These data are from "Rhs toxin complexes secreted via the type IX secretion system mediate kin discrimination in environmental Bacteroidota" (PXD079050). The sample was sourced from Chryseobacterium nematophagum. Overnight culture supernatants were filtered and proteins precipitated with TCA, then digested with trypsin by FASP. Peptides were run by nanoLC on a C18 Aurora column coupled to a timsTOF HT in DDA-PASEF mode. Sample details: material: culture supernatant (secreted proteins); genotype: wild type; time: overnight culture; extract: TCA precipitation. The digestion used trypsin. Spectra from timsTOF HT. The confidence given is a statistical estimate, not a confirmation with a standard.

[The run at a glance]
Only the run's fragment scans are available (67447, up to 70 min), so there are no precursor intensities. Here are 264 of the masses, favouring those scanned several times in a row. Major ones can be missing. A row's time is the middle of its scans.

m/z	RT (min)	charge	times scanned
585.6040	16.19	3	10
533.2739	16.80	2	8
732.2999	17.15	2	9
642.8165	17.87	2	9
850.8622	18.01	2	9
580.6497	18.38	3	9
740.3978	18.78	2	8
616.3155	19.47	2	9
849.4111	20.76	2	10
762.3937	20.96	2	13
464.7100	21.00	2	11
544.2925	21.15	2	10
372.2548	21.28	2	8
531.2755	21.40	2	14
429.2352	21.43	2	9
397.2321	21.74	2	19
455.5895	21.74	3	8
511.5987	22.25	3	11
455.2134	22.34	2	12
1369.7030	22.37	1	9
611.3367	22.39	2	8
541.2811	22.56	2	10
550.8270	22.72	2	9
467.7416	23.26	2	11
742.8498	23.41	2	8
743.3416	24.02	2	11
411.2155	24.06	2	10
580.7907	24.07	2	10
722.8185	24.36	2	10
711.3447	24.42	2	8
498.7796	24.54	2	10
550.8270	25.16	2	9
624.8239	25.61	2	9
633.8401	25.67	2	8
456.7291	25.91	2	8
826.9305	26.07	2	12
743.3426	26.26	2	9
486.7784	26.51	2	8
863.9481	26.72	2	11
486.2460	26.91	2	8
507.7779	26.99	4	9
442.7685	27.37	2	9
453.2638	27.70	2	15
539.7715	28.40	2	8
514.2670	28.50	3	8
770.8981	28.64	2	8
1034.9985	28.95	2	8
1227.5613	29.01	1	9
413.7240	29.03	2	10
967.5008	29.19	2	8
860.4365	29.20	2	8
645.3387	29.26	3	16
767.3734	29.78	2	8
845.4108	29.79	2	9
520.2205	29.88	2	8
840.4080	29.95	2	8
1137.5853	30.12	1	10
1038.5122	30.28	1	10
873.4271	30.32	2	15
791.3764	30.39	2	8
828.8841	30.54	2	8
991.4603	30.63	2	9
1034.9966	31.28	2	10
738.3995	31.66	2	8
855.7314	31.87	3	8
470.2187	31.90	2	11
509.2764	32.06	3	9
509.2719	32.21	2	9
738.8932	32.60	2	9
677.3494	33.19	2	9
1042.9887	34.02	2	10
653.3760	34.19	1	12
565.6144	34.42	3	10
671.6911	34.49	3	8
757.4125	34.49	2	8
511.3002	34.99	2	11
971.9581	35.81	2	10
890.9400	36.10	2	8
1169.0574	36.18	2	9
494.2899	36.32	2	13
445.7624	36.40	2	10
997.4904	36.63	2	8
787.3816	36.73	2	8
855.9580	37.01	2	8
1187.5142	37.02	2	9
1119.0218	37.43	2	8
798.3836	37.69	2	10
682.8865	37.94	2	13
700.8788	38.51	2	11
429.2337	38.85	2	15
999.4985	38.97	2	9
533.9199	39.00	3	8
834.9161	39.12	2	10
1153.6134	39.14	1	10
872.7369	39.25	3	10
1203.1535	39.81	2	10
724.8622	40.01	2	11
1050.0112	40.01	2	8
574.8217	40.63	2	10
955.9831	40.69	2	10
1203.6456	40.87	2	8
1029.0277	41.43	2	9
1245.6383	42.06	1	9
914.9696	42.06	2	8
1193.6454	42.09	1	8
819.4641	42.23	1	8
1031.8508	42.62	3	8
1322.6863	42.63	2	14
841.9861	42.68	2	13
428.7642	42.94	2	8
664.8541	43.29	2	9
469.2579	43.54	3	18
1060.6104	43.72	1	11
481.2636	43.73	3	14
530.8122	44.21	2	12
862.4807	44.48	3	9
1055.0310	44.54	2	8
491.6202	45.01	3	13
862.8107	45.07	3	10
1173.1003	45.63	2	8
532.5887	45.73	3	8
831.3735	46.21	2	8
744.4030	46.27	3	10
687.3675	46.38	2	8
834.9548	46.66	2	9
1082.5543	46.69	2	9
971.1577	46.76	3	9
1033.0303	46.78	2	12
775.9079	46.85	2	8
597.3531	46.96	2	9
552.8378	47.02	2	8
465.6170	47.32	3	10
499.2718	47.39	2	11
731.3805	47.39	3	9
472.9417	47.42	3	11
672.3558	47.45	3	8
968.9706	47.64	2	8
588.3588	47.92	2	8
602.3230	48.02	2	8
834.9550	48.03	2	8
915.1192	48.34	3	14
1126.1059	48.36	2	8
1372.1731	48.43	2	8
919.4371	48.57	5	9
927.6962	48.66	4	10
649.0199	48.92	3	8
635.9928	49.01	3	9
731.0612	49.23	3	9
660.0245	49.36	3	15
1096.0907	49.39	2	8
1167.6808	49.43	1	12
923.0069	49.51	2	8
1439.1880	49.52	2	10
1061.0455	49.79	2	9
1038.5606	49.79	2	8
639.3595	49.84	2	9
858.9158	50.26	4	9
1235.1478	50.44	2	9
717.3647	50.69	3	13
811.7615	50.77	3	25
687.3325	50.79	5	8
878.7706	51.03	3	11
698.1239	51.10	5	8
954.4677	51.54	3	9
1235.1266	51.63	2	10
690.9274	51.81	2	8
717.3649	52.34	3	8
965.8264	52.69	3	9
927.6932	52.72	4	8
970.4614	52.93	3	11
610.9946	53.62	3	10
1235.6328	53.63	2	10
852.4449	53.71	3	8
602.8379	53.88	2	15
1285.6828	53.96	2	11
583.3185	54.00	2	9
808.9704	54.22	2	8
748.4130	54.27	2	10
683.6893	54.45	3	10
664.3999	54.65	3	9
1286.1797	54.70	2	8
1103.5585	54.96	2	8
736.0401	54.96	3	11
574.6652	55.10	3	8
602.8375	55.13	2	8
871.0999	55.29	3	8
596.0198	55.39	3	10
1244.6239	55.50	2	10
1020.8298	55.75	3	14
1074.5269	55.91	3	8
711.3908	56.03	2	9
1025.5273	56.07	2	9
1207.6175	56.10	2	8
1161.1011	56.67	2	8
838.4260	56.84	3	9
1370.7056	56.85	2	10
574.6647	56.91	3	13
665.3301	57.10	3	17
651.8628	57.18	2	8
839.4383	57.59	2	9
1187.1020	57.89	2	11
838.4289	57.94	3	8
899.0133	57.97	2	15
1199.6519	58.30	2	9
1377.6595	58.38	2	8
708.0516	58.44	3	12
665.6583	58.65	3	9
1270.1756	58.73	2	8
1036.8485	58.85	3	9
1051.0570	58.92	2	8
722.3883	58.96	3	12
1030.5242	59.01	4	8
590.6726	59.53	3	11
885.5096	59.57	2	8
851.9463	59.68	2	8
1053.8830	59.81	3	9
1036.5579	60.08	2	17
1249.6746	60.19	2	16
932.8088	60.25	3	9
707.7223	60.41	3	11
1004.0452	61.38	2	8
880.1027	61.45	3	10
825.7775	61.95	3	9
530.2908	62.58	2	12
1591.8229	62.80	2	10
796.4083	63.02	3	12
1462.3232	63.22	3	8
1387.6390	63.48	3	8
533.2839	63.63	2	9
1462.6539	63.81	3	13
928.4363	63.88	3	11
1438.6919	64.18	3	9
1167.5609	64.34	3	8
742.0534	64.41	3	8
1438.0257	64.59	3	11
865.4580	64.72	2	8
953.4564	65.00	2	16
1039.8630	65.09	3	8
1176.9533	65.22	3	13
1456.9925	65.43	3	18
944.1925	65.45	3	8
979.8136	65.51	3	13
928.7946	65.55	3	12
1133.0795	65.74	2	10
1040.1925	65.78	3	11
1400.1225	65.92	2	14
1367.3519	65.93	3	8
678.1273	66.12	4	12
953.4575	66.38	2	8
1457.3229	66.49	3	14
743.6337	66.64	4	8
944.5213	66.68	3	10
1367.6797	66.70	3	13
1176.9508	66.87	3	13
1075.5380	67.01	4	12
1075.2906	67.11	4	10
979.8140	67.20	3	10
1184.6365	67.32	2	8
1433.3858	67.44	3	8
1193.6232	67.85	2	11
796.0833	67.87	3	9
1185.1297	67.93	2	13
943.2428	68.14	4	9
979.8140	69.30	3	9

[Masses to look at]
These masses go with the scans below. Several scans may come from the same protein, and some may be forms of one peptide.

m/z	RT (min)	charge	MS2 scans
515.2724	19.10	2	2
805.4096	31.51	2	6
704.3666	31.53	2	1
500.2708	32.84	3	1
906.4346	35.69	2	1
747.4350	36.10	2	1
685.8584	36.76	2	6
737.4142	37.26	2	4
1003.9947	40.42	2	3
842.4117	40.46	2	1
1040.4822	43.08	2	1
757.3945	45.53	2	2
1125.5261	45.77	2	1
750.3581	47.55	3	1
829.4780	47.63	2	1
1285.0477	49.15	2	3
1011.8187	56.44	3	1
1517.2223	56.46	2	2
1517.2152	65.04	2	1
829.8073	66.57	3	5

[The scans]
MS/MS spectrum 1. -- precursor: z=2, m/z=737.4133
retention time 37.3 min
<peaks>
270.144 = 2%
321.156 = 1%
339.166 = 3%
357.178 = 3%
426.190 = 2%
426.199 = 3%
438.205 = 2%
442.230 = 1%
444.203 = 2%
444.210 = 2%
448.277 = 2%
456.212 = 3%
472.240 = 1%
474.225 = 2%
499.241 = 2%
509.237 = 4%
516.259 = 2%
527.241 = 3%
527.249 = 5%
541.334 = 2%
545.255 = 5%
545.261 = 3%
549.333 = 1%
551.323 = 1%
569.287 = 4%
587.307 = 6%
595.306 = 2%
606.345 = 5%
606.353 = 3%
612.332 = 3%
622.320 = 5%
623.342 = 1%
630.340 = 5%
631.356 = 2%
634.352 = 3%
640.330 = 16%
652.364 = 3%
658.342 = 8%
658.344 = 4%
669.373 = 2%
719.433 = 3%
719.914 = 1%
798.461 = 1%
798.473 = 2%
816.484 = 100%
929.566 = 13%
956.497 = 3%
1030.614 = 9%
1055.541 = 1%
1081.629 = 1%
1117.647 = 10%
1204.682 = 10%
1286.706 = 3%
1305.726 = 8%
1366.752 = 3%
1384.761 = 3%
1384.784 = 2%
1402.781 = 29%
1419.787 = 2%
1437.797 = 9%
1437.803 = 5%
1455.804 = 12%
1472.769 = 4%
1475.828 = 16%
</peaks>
Proposed sequence: APTSSTIPLGTSLTK (confidence 99%)
Fragment ions:
270.144  b3
339.166  b4-H2O
357.178  b4
426.199  b5-H2O
444.210  b5
448.277  y4
527.249  b6-H2O
545.255  b6
587.307  int(PTSSTI)
606.345  y6
640.330  b7-H2O
658.342  b7
719.433  y7
798.473  y8-H2O
816.484  y8
929.566  y9
1030.614  y10
1117.647  y11
1204.682  y12
1305.726  y13
1384.761  y14-H2O
1402.781  y14

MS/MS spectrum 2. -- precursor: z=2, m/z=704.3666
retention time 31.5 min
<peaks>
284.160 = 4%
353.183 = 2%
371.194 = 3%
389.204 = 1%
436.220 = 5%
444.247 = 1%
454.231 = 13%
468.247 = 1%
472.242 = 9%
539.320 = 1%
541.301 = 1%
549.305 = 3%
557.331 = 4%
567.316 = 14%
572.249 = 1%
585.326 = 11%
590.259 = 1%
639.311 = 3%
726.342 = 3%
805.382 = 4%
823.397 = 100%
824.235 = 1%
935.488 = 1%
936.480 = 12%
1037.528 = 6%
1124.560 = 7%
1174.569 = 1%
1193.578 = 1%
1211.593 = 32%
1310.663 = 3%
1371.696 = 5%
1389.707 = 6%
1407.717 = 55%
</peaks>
Proposed sequence: PVSSTIPSGNSFSK (confidence 99%)
Fragment ions:
284.160  b3
353.183  b4-H2O
371.194  b4
389.204  int(SSTI)
444.247  a5
454.231  b5-H2O
468.247  y4
472.242  b5
557.331  a6
567.316  b6-H2O
585.326  b6
590.259  int(PSGNSF)
639.311  y6
726.342  y7
805.382  y8-H2O
823.397  y8
936.480  y9
1037.528  y10
1124.560  y11
1174.569  b12
1193.578  y12-H2O
1211.593  y12
1310.663  y13
1407.717  p

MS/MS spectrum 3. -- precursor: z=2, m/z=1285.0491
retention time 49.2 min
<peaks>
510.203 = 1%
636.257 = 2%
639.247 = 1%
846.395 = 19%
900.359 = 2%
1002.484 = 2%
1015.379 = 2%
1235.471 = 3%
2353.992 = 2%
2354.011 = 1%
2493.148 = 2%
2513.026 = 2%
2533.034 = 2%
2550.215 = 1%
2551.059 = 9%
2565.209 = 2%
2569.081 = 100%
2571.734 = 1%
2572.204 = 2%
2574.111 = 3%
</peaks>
Proposed sequence: TNMYENFDGYSTGSGVPLC[+57.0215]WDR (confidence 90%)
Fragment ions:
510.203  b4
636.257  y4
639.247  b5
846.395  y6
900.359  b7
1002.484  y8
1015.379  b8
1235.471  b10
2353.992  y20
2569.081  p

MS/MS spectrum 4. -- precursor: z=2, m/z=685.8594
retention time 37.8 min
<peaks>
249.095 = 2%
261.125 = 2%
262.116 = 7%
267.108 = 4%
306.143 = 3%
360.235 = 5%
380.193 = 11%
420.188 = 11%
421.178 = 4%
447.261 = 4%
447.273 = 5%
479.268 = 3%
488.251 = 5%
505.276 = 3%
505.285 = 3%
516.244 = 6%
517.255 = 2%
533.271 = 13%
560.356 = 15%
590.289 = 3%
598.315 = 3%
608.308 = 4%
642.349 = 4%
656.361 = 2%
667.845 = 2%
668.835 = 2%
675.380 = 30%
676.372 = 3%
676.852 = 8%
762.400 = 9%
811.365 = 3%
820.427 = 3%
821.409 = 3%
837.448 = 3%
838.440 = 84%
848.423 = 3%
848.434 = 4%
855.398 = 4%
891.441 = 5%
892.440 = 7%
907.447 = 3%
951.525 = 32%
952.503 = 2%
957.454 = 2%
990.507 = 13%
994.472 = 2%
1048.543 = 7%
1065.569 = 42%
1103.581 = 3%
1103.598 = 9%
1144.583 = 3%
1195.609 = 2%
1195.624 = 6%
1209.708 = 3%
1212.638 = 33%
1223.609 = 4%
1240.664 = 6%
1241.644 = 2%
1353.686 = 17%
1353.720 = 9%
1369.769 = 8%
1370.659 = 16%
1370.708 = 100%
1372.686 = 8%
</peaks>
Proposed sequence: SAFNIYDLSGKR (confidence 99%)
Fragment ions:
306.143  b3
360.235  y3
420.188  b4
447.273  y4
505.276  a5
516.244  b5-NH3
533.271  b5
560.356  y5
590.289  b11-NH3++
598.315  y10-NH3++
642.349  y11++
675.380  y6
676.852  p-H2O++
811.365  b7
820.427  y7-H2O
821.409  y7-NH3
838.440  y7
951.525  y8
1048.543  y9-NH3
1065.569  y9
1195.609  y10-NH3
1212.638  y10
1370.708  p
Probably co-isolated: EHLVEATNTEVK (2+, m/z 685.36): b2 267.108, b3 380.193, b5 608.308, y7 762.400, y8 891.441, y9 990.507, y10 1103.598

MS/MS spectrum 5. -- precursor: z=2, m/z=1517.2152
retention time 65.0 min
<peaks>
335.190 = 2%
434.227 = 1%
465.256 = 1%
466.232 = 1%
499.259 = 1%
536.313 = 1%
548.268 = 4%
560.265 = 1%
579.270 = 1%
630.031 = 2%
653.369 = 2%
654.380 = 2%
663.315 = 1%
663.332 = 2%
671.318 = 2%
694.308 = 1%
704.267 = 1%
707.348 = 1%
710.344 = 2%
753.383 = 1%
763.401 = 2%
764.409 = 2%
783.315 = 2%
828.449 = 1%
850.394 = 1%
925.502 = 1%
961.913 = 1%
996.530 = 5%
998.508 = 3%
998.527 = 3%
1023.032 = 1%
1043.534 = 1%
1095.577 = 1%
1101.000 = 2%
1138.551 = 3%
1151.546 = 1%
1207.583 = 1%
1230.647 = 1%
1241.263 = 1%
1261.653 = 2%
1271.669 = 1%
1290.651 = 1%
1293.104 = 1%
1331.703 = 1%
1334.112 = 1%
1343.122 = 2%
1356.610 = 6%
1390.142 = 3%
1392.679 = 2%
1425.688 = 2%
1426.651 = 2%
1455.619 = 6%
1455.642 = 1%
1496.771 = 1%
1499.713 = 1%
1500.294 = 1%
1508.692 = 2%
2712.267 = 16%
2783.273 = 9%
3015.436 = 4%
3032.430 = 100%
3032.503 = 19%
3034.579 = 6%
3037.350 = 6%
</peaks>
Proposed sequence: VTSYGADISWAALGSVPANGYEYYYSTK (confidence 60%)
Fragment ions:
335.190  y3
579.270  b6
694.308  b7
1151.546  b11
1392.679  b14
1455.642  y12
1508.692  p-NH3++

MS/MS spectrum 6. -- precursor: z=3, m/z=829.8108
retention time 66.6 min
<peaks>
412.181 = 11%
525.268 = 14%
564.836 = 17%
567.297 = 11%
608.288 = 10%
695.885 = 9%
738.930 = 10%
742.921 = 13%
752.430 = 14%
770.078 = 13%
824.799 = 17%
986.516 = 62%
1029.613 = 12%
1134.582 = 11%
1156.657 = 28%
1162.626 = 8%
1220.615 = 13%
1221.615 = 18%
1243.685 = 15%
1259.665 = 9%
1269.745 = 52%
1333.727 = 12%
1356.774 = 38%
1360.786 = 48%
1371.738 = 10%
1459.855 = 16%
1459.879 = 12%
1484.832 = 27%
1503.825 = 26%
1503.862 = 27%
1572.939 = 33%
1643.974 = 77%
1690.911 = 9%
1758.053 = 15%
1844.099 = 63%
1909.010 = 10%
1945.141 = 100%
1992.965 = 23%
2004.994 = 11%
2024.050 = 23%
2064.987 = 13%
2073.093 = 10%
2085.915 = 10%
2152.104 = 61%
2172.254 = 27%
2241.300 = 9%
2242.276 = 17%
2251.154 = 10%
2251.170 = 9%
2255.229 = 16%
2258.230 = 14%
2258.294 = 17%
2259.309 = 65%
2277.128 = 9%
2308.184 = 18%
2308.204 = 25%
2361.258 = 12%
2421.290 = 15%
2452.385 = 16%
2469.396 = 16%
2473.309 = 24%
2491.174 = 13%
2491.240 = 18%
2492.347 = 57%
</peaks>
Proposed sequence: EVSNLTSIAIVPSVTKDFVNILK (confidence 90%)
Fragment ions:
412.181  b4-H2O
525.268  b5-H2O
1029.613  y19++
1360.786  y12
1459.855  y13
1572.939  y14
1643.974  y15
1844.099  y17
1945.141  y18
2172.254  y20
2241.300  y21-H2O
2242.276  y21-NH3
2259.309  y21
Probably co-isolated: KLAASEKSEVIISFPNSEGILEK (3+, m/z 830.45): y9 986.516, b11 1156.657, y11 1220.615, b12 1269.745, b13 1356.774, y22 2361.258

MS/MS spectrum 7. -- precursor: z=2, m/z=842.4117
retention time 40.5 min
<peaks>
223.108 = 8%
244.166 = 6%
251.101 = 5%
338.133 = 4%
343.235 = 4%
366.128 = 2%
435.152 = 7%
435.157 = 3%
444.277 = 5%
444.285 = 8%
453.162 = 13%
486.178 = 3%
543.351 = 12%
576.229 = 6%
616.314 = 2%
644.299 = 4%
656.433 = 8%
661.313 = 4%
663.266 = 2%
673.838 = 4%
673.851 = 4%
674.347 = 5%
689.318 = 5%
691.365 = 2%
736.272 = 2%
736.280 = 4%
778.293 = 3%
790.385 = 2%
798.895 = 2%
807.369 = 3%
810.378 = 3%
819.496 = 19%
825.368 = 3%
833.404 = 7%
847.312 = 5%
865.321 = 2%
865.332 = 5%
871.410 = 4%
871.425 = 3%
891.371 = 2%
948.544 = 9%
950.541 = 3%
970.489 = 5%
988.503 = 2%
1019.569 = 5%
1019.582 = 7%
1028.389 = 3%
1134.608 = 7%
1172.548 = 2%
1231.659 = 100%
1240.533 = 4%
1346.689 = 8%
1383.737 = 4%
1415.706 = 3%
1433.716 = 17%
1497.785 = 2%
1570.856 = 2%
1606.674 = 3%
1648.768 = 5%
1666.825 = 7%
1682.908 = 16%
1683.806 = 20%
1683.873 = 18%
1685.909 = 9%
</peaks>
Proposed sequence: SYSDPDAEYIVTVPK (confidence 99%)
Fragment ions:
223.108  a2
244.166  y2
251.101  b2
338.133  b3
343.235  y3
366.128  int(YSD)
435.152  b4-H2O
444.285  y4
453.162  b4
543.351  y5
576.229  int(PDAEY)
656.433  y6
673.851  y12++
674.347  y12++ isotope
689.318  int(PDAEYI)
736.280  b7
790.385  y14-NH3++
798.895  y14++
819.496  y7
833.404  p-H2O++
847.312  b8-H2O
865.321  b8
948.544  y8
1019.582  y9
1028.389  b9
1134.608  y10
1231.659  y11
1240.533  b11
1346.689  y12
1415.706  y13-H2O
1433.716  y13
1683.806  p

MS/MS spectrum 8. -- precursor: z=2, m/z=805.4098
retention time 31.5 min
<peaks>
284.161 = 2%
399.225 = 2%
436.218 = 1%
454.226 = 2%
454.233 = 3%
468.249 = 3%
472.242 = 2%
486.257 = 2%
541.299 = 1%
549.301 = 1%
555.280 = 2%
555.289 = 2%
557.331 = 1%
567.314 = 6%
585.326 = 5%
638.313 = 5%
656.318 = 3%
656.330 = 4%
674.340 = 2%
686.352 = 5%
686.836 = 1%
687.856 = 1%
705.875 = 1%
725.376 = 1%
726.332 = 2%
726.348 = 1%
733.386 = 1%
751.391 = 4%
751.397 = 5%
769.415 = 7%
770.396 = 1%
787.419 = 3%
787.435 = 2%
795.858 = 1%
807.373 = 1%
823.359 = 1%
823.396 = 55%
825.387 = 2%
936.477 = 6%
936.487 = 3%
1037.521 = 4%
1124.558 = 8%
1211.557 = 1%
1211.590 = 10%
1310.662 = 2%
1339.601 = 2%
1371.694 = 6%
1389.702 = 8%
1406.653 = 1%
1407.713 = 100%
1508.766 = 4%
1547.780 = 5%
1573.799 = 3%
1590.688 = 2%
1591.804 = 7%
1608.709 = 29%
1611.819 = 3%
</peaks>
Against scan 2, the neutral mass is about 202.09 Da heavier. Recurring here: that scan's y4, y7, y8, y9, y10, y11, y12 and y13. Shifted by that mass: that scan's b3 to 486.257 (b5 here), b5 to 674.340 (b7 here), b6 to 787.419 (b8 here).
Proposed sequence: TTPVSSTIPSGNSFSK (confidence 99%)
Fragment ions:
284.161  int(PVS)
399.225  b4
468.249  y4
472.242  int(PVSST)
486.257  b5
555.280  b6-H2O
585.326  int(PVSSTI)
656.330  b7-H2O
674.340  b7
726.348  y7
769.415  b8-H2O
787.419  b8
823.396  y8
936.477  y9
1037.521  y10
1124.558  y11
1211.590  y12
1310.662  y13
1389.702  y14-H2O
1407.713  y14
1508.766  y15

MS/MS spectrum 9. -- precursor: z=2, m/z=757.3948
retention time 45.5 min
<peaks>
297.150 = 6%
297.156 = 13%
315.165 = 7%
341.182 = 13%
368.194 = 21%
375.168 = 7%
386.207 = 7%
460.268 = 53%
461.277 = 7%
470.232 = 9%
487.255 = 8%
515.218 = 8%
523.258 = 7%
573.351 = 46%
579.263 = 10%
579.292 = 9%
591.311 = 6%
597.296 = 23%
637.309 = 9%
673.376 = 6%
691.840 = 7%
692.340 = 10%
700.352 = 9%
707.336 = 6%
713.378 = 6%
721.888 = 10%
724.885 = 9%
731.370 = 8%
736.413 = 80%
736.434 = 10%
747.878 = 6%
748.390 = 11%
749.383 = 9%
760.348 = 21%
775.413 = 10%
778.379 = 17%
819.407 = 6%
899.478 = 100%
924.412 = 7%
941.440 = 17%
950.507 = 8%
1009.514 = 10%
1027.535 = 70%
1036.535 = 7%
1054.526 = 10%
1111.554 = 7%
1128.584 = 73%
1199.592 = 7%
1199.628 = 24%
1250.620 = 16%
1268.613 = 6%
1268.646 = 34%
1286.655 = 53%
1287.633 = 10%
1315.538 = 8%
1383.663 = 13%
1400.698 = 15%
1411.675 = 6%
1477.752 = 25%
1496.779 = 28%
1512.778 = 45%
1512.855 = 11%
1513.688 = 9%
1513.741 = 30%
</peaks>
Proposed sequence: LNSATQYYIWVR (confidence 99%)
Fragment ions:
297.156  b3-H2O
315.165  b3
368.194  b4-H2O
386.207  b4
460.268  y3
470.232  b5-NH3
487.255  b5
573.351  y4
591.311  y9-H2O++
597.296  b6-H2O
691.840  y11-H2O++
692.340  y11-NH3++
736.413  y5
748.390  p-H2O++
778.379  b7
899.478  y6
924.412  b8-NH3
941.440  b8
1027.535  y7
1054.526  b9
1111.554  y8-NH3
1128.584  y8
1199.628  y9
1268.646  y10-H2O
1286.655  y10
1383.663  y11-NH3
1400.698  y11

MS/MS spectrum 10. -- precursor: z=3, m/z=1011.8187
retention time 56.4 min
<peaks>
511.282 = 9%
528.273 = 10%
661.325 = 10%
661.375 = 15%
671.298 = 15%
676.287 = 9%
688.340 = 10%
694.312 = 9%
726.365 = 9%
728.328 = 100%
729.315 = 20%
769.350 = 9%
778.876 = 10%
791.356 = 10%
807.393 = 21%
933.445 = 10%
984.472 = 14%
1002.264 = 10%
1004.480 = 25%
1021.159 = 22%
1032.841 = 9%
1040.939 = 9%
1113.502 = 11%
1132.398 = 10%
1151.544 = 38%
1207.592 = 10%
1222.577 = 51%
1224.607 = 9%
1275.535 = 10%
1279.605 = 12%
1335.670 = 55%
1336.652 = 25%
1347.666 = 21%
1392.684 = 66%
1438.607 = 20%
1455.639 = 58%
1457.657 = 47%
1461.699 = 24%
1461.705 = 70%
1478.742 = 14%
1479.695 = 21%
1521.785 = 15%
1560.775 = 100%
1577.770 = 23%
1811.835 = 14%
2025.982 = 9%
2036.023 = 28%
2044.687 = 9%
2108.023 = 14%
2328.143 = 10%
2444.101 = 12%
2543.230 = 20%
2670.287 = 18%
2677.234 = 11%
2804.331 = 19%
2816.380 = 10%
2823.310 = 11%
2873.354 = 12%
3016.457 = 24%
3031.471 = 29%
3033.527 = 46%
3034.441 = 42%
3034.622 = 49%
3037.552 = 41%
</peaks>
Proposed sequence: VTSYGADISWAALGSVPANGYEYYYSTK (confidence 90%)
Fragment ions:
661.325  y5
671.298  y11-NH3++
676.287  b7-H2O
694.312  b7
728.328  y12++
769.350  y13-NH3++
807.393  b8
933.445  y17-NH3++
1151.544  b11
1222.577  b12
1335.670  b13
1392.684  b14
1438.607  y12-NH3
1455.639  y12
1461.699  b15-H2O
1479.695  b15
1560.775  b16-H2O
1811.835  y16

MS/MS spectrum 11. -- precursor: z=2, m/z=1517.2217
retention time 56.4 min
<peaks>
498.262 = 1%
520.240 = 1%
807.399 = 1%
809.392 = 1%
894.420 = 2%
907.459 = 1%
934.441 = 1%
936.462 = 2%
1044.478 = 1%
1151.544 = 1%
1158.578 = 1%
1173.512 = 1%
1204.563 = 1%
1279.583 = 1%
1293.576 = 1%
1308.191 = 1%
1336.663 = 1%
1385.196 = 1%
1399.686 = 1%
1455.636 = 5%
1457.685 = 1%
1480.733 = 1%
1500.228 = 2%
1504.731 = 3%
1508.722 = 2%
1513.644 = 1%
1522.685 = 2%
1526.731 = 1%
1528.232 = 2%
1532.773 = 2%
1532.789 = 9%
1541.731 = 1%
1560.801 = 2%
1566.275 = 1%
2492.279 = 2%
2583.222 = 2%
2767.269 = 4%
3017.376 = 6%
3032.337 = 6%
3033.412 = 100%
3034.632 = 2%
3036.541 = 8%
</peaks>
The same neutral mass as scan 10, in a different charge state and at about the same time. Shared peaks include that scan's b8, b11 and y12.
Proposed sequence: VTSYGADISWAALGSVPANGYEYYYSTK (confidence 90%)
Fragment ions:
498.262  y4
807.399  b8
894.420  b9
1151.544  b11
1173.512  y9
1204.563  b12-H2O
1455.636  y12
1508.722  p-NH3++
1560.801  b16-H2O
2583.222  y24

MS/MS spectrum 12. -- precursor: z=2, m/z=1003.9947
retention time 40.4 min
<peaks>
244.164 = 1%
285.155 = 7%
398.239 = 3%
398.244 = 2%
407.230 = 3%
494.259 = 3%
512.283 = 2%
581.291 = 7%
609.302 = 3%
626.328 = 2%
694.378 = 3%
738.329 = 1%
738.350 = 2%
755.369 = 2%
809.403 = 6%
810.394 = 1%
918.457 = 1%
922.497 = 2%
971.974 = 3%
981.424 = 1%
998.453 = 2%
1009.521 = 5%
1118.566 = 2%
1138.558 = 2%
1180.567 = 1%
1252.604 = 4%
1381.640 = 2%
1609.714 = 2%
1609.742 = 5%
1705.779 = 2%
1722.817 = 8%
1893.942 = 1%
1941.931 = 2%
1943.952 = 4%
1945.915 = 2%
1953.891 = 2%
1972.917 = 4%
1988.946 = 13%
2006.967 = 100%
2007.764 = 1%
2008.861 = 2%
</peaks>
Proposed sequence: NGIINNENESIDLSSYPK (confidence 99%)
Fragment ions:
244.164  y2
285.155  b3
398.239  b4
407.230  y3
494.259  y4
512.283  b5
581.291  y5
609.302  b6-NH3
626.328  b6
694.378  y6
738.350  b7-NH3
755.369  b7
809.403  y7
918.457  y16++
922.497  y8
981.424  b9-NH3
998.453  b9
1009.521  y9
1138.558  y10
1180.567  b11-H2O
1252.604  y11
1381.640  y12
1609.742  y14
1705.779  y15-NH3
1722.817  y15
2006.967  p

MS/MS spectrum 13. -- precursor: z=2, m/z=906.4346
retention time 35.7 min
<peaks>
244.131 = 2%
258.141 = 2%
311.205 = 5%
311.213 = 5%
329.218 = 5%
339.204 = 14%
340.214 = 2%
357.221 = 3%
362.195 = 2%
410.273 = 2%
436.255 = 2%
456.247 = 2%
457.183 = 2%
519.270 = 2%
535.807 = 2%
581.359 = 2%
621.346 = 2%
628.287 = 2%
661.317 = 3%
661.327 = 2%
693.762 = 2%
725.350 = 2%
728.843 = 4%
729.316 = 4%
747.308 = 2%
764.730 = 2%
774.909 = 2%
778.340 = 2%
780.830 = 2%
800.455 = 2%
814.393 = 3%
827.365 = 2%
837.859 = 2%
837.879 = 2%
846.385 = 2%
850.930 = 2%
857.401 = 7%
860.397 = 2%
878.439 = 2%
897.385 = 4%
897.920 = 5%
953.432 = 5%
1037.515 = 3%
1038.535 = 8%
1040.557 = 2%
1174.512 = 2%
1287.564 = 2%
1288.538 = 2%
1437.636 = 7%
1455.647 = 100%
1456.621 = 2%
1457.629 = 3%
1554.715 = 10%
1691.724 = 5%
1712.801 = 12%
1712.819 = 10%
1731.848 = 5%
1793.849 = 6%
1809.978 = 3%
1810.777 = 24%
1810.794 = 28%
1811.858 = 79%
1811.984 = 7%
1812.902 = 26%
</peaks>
Proposed sequence: LGSVPANGYEYYYSTK (confidence 70%)
Fragment ions:
244.131  int(GSV)
258.141  b3
339.204  b4-H2O
436.255  b5-H2O
621.346  b7-H2O
661.317  y5
897.920  p-NH3++
953.432  y7
1287.564  y10
1437.636  y12-H2O
1455.647  y12
1554.715  y13
1811.858  p

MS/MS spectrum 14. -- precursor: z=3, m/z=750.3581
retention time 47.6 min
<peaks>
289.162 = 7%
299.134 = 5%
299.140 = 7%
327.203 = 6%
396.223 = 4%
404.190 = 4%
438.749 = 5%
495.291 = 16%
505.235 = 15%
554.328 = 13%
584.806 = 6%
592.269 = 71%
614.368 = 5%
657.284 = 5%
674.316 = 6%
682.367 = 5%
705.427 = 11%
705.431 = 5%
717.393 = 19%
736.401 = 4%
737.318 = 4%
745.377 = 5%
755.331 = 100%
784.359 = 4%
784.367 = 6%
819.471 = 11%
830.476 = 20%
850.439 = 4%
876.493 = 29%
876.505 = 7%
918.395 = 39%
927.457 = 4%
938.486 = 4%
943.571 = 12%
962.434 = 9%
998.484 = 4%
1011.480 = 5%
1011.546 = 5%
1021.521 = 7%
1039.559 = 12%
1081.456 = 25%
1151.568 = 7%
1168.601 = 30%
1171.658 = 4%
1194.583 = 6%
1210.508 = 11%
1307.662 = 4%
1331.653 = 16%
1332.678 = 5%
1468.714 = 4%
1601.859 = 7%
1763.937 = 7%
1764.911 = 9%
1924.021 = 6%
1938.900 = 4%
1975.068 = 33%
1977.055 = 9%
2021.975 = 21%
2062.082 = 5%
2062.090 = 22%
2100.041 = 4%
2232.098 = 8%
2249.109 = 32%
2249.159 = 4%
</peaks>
Proposed sequence: VPAINPLNGYEYYYSTDNR (confidence 99%)
Fragment ions:
289.162  y2
396.223  int(PAIN)
404.190  y3
495.291  b5
505.235  y4
592.269  y5
674.316  int(PLNGYE)
705.431  b7
737.318  y6-H2O
755.331  y6
819.471  b8
876.493  b9
918.395  y7
1039.559  b10
1081.456  y8
1151.568  b11-NH3
1168.601  b11
1210.508  y9
1331.653  b12
Probably co-isolated: QVVPNPTNQTDILIYPNPVK (3+, m/z 750.74): b3 327.203, y5 554.328, y6 717.393, b7 736.401, y7 830.476, b8 850.439, b11 1194.583, b12 1307.662, y17 1924.021

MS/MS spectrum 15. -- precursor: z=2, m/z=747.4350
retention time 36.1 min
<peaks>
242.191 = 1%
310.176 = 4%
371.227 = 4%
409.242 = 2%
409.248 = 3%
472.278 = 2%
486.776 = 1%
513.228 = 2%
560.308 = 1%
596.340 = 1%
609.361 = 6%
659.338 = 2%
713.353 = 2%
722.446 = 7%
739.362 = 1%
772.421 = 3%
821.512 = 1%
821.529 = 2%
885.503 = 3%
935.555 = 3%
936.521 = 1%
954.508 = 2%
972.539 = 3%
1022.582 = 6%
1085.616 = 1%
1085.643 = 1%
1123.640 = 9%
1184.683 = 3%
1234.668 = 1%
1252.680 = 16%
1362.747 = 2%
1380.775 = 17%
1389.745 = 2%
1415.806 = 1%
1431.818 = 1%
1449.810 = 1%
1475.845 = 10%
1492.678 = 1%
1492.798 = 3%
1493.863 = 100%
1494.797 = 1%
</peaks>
Proposed sequence: LKETSNVISIVYK (confidence 99%)
Fragment ions:
242.191  b2
310.176  y2
371.227  b3
409.242  y3
472.278  b4
486.776  b9++
609.361  y5
722.446  y6
772.421  b7
821.512  y7
885.503  b8
935.555  y8
972.539  b9
1022.582  y9
1085.616  b10
1123.640  y10
1184.683  b11
1234.668  y11-H2O
1252.680  y11
1362.747  y12-H2O
1380.775  y12
1493.863  p

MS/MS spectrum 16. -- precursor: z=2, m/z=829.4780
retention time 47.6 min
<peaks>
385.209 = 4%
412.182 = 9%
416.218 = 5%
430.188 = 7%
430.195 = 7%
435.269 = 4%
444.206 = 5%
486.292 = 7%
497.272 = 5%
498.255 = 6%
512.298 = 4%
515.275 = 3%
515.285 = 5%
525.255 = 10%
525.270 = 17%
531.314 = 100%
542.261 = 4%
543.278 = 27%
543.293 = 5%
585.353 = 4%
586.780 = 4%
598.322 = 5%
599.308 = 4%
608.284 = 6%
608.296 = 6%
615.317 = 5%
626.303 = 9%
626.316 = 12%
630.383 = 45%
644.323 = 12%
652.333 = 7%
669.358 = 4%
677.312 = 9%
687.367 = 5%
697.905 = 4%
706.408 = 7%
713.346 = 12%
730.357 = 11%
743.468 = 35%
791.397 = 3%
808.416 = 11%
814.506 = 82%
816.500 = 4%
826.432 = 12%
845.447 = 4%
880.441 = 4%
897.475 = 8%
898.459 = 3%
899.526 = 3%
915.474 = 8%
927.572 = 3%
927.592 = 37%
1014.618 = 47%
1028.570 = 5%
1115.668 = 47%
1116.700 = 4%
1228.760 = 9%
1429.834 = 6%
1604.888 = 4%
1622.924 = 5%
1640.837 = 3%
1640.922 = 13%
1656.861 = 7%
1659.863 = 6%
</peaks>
Against scan 6, this peptide measures about 829.47 Da lighter. Shifted by that mass: that scan's y12 to 531.314 (y5 here), y13 to 630.383 (y6 here), y14 to 743.468 (y7 here), y15 to 814.506 (y8 here), y17 to 1014.618 (y10 here).
Proposed sequence: EVSNLTSIAIVPSVTK (confidence 99%)
Fragment ions:
385.209  int(PSVT)
412.182  b4-H2O
416.218  int(SNLT)
430.195  b4
515.285  a5
525.270  b5-H2O
531.314  y5
543.278  b5
626.316  b6-H2O
630.383  y6
644.323  b6
706.408  y14-H2O++
713.346  b7-H2O
743.468  y7
814.506  y8
826.432  b8-H2O
897.475  b9-H2O
898.459  b9-NH3
915.474  b9
927.592  y9
1014.618  y10
1028.570  b10
1115.668  y11
1228.760  y12
1429.834  y14

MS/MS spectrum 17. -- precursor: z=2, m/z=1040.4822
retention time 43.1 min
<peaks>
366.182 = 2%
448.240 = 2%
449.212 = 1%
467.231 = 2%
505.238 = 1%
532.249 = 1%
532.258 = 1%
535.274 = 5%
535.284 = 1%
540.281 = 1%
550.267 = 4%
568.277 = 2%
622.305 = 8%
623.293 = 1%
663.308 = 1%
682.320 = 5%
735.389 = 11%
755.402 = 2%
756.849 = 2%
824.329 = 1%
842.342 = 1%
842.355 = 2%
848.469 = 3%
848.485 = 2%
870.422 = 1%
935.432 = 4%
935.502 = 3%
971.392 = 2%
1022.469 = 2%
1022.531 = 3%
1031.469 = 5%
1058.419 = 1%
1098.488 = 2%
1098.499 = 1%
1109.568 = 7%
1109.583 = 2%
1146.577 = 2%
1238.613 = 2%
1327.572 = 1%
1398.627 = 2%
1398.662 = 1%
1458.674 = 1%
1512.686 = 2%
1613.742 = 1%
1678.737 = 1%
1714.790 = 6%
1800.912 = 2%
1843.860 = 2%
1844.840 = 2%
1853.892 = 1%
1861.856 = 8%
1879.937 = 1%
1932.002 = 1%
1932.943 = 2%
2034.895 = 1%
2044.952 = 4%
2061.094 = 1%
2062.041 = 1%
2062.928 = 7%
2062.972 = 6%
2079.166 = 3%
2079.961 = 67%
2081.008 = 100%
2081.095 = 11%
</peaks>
Proposed sequence: FAFTTNC[+57.0215]ESSSILSSTEAK (confidence 99%)
Fragment ions:
366.182  b3
448.240  y4
449.212  b4-H2O
467.231  b4
535.274  y5
540.281  a5
550.267  b5-H2O
568.277  b5
622.305  y6
682.320  b6
735.389  y7
756.849  y14++
824.329  b7-H2O
842.355  b7
848.469  y8
935.502  y9
971.392  b8
1022.531  y10
1031.469  p-H2O++
1058.419  b9
1109.568  y11
1238.613  y12
1327.572  b12-H2O
1398.627  y13
1458.674  b13
1512.686  y14
1613.742  y15
1714.790  y16
1843.860  y17-H2O
1844.840  y17-NH3
1861.856  y17
2079.961  p

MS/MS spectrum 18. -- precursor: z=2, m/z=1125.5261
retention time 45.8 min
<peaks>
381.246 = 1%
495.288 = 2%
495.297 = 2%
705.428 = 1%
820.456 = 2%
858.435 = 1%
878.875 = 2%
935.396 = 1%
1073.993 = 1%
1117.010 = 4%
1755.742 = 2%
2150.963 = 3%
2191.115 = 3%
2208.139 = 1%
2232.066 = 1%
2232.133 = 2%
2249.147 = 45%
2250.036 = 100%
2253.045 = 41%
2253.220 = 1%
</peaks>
Against scan 14, the neutral mass is about 0.99 Da heavier. The peaks in common include scan 14's b5 and b7. Shifted by that mass: that scan's b8 to 820.456.
Proposed sequence: VPAINPLN[+0.9840]GYEYYYSTDNR (confidence 85%)
Fragment ions:
381.246  b4
495.297  b5
705.428  b7
820.456  b8
935.396  y15++
1117.010  p-NH3++
1755.742  y14
2150.963  y18
2250.036  p

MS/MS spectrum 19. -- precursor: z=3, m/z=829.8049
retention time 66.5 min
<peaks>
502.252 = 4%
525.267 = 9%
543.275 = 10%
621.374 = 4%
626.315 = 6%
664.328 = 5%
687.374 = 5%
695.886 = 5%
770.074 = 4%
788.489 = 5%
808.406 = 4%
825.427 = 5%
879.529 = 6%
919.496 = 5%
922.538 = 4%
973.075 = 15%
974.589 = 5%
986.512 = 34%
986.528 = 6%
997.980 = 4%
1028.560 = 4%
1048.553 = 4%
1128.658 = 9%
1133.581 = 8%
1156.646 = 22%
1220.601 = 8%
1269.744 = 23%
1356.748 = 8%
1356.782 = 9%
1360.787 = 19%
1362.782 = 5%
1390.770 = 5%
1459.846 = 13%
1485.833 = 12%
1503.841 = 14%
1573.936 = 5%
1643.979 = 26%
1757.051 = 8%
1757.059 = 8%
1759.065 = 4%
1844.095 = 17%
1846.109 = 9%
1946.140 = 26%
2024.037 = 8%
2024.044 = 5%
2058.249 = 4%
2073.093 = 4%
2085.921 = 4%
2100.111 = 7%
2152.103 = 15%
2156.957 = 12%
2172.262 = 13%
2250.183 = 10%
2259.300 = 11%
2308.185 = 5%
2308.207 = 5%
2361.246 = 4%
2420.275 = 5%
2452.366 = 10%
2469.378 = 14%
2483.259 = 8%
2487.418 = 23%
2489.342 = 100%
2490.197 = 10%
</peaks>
Same precursor as scan 6 and at about the same time. The peaks in common include that scan's y12, y13, y15, y17, y20 and y21.
Proposed sequence: EVSNLTSIAIVPSVTKDFVNILK (confidence 90%)
Fragment ions:
525.267  b5-H2O
543.275  b5
626.315  b6-H2O
922.538  y17++
973.075  y18++
1028.560  b10
1360.787  y12
1459.846  y13
1643.979  y15
1757.059  y16
1844.095  y17
2058.249  y19
2172.262  y20
2259.300  y21
2487.418  p
Probably co-isolated: KLAASEKSEVIISFPNSEGILEK (3+, m/z 830.45): y9 986.512, y10 1133.581, b12 1269.744, b13 1356.782, b14 1503.841, y22 2361.246

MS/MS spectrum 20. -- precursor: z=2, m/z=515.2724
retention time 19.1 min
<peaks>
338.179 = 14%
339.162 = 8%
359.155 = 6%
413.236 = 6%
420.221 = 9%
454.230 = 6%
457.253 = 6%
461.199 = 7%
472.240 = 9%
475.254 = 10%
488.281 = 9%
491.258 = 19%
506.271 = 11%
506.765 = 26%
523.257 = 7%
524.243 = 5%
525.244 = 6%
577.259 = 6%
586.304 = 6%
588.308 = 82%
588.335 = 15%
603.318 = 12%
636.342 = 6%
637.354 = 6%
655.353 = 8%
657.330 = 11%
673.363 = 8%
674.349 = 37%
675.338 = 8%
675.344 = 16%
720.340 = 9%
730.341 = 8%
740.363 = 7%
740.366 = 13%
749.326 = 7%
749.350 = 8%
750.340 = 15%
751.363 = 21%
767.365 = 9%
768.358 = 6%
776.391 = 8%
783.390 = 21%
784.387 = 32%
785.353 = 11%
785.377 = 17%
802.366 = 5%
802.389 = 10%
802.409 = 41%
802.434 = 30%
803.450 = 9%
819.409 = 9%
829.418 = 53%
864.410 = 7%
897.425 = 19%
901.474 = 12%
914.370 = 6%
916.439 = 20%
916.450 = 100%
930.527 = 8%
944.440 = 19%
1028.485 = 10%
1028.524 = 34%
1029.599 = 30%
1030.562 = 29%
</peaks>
Proposed sequence: ISAT[-18.0106]SPASGTR (confidence 65%) / IS[-18.0106]ATSPASGTR (confidence 15%)
Same sequence; the site is what is uncertain.
Fragment ions, assuming the first:
338.179  y7++
420.221  y4
491.258  y5
588.308  y6
657.330  y7-H2O
675.344  y7
740.366  y8-H2O
829.418  y9
916.450  y10

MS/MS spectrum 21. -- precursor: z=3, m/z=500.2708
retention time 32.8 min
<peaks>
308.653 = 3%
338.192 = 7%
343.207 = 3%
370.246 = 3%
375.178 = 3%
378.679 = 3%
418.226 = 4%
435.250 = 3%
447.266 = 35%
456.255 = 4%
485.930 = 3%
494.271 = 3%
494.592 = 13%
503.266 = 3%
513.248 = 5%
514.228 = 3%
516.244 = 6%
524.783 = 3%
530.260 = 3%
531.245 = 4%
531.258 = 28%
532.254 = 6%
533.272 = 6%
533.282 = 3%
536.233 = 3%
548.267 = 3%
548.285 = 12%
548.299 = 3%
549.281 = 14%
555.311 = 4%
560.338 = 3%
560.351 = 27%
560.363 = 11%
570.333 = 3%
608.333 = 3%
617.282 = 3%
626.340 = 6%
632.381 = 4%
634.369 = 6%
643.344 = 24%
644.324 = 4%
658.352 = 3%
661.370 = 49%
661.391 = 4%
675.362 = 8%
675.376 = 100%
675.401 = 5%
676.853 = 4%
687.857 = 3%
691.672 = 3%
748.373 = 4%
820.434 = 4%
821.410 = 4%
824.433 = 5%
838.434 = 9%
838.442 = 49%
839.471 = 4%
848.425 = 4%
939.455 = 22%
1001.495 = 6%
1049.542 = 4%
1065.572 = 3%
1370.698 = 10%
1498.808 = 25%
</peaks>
Compared with scan 4, the neutral mass is about 128.09 Da heavier. Recurring here: scan 4's y4, y5, y6, y7 and y9. Moved by the same mass: scan 4's b4 to 548.285 (b5 here), b5 to 661.370 (b6 here), b7 to 939.455 (b8 here).
Proposed sequence: KSAFNIYDLSGKR (confidence 99%)
Fragment ions:
338.192  y6++
343.207  y3-NH3
447.266  y4
494.271  p-H2O+++
494.592  p-NH3+++
524.783  y9-NH3++
531.258  b5-NH3
533.282  y9++
548.285  b5
560.351  y5
643.344  b6-H2O
658.352  y6-NH3
661.370  b6
675.376  y6
676.853  y12-H2O++
820.434  y7-H2O
821.410  y7-NH3
824.433  b7
838.442  y7
939.455  b8
1065.572  y9
1370.698  y12
1498.808  p

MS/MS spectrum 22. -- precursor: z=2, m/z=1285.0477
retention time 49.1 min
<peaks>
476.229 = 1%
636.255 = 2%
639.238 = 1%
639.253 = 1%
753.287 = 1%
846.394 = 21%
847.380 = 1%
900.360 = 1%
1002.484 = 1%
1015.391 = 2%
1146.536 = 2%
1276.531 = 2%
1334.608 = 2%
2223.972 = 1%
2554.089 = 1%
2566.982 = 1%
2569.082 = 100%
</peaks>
Same precursor as scan 3 and at about the same time. The peaks in common include scan 3's b5, b7, b8, y4, y6 and y8.
Proposed sequence: TNMYENFDGYSTGSGVPLC[+57.0215]WDR (confidence 90%)
Fragment ions:
476.229  y3
636.255  y4
639.238  b5
753.287  b6
846.394  y6
900.360  b7
1002.484  y8
1015.391  b8
1146.536  y10
1276.531  p-NH3++
1334.608  y12
2569.082  p

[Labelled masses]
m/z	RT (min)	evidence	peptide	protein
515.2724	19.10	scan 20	ISAT[-18.0106]SPASGTR (uncertain)	T9SS C-terminal target domain-containing protein (A0A3M7L7M7), if the peptide is right
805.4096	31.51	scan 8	TTPVSSTIPSGNSFSK	T9SS C-terminal target domain-containing protein (A0A3M7L7M7)
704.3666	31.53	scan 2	PVSSTIPSGNSFSK	T9SS C-terminal target domain-containing protein (A0A3M7L7M7)
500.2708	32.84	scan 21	KSAFNIYDLSGKR	T9SS C-terminal target domain-containing protein (A0A3M7LHX8)
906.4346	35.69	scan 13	LGSVPANGYEYYYSTK (uncertain)	T9SS C-terminal target domain-containing protein (A0A3M7L7M7), if the peptide is right
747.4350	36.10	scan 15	LKETSNVISIVYK	T9SS C-terminal target domain-containing protein (A0A3M7L7M7)
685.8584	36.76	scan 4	SAFNIYDLSGKR	T9SS C-terminal target domain-containing protein (A0A3M7LHX8)
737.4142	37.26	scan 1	APTSSTIPLGTSLTK	T9SS C-terminal target domain-containing protein (A0A3M7L7M7)
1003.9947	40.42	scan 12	NGIINNENESIDLSSYPK	T9SS C-terminal target domain-containing protein (A0A3M7LHX8)
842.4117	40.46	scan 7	SYSDPDAEYIVTVPK	T9SS C-terminal target domain-containing protein (A0A3M7L7M7)
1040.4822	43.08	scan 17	FAFTTNC[+57.0215]ESSSILSSTEAK	T9SS C-terminal target domain-containing protein (A0A3M7L7M7)
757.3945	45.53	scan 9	LNSATQYYIWVR	T9SS C-terminal target domain-containing protein (A0A3M7L7M7)
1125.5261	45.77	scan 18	VPAINPLN[+0.9840]GYEYYYSTDNR	T9SS C-terminal target domain-containing protein (A0A3M7L7M7)
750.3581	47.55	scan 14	VPAINPLNGYEYYYSTDNR	T9SS C-terminal target domain-containing protein (A0A3M7L7M7)
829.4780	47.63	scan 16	EVSNLTSIAIVPSVTK	T9SS C-terminal target domain-containing protein (A0A3M7LHX8)
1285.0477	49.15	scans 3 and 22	TNMYENFDGYSTGSGVPLC[+57.0215]WDR	T9SS C-terminal target domain-containing protein (A0A3M7L7M7)
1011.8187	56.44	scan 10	VTSYGADISWAALGSVPANGYEYYYSTK	T9SS C-terminal target domain-containing protein (A0A3M7L7M7)
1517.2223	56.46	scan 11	VTSYGADISWAALGSVPANGYEYYYSTK	T9SS C-terminal target domain-containing protein (A0A3M7L7M7)
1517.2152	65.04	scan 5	VTSYGADISWAALGSVPANGYEYYYSTK (uncertain)	T9SS C-terminal target domain-containing protein (A0A3M7L7M7), if the peptide is right
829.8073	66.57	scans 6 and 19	EVSNLTSIAIVPSVTKDFVNILK	T9SS C-terminal target domain-containing protein (A0A3M7LHX8)

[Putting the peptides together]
- Scans 1, 2, 3, 7, 8, 9, 10, 11, 14, 15, 17, 18 and 22: 10 peptides of T9SS C-terminal target domain-containing protein (D1632_13480, A0A3M7L7M7). These scans cover residues 169-181, 279-312, 319-330, 355-376, 464-478, 521-548, 550-565 and 598-616 of its 913 residues. Scans 5, 13 and 20 may belong here too.
- Scans 4, 6, 12, 16, 19 and 21: 5 peptides of T9SS C-terminal target domain-containing protein (D1632_02840, A0A3M7LHX8). These scans cover residues 629-651, 655-667 and 670-687 of its 708 residues.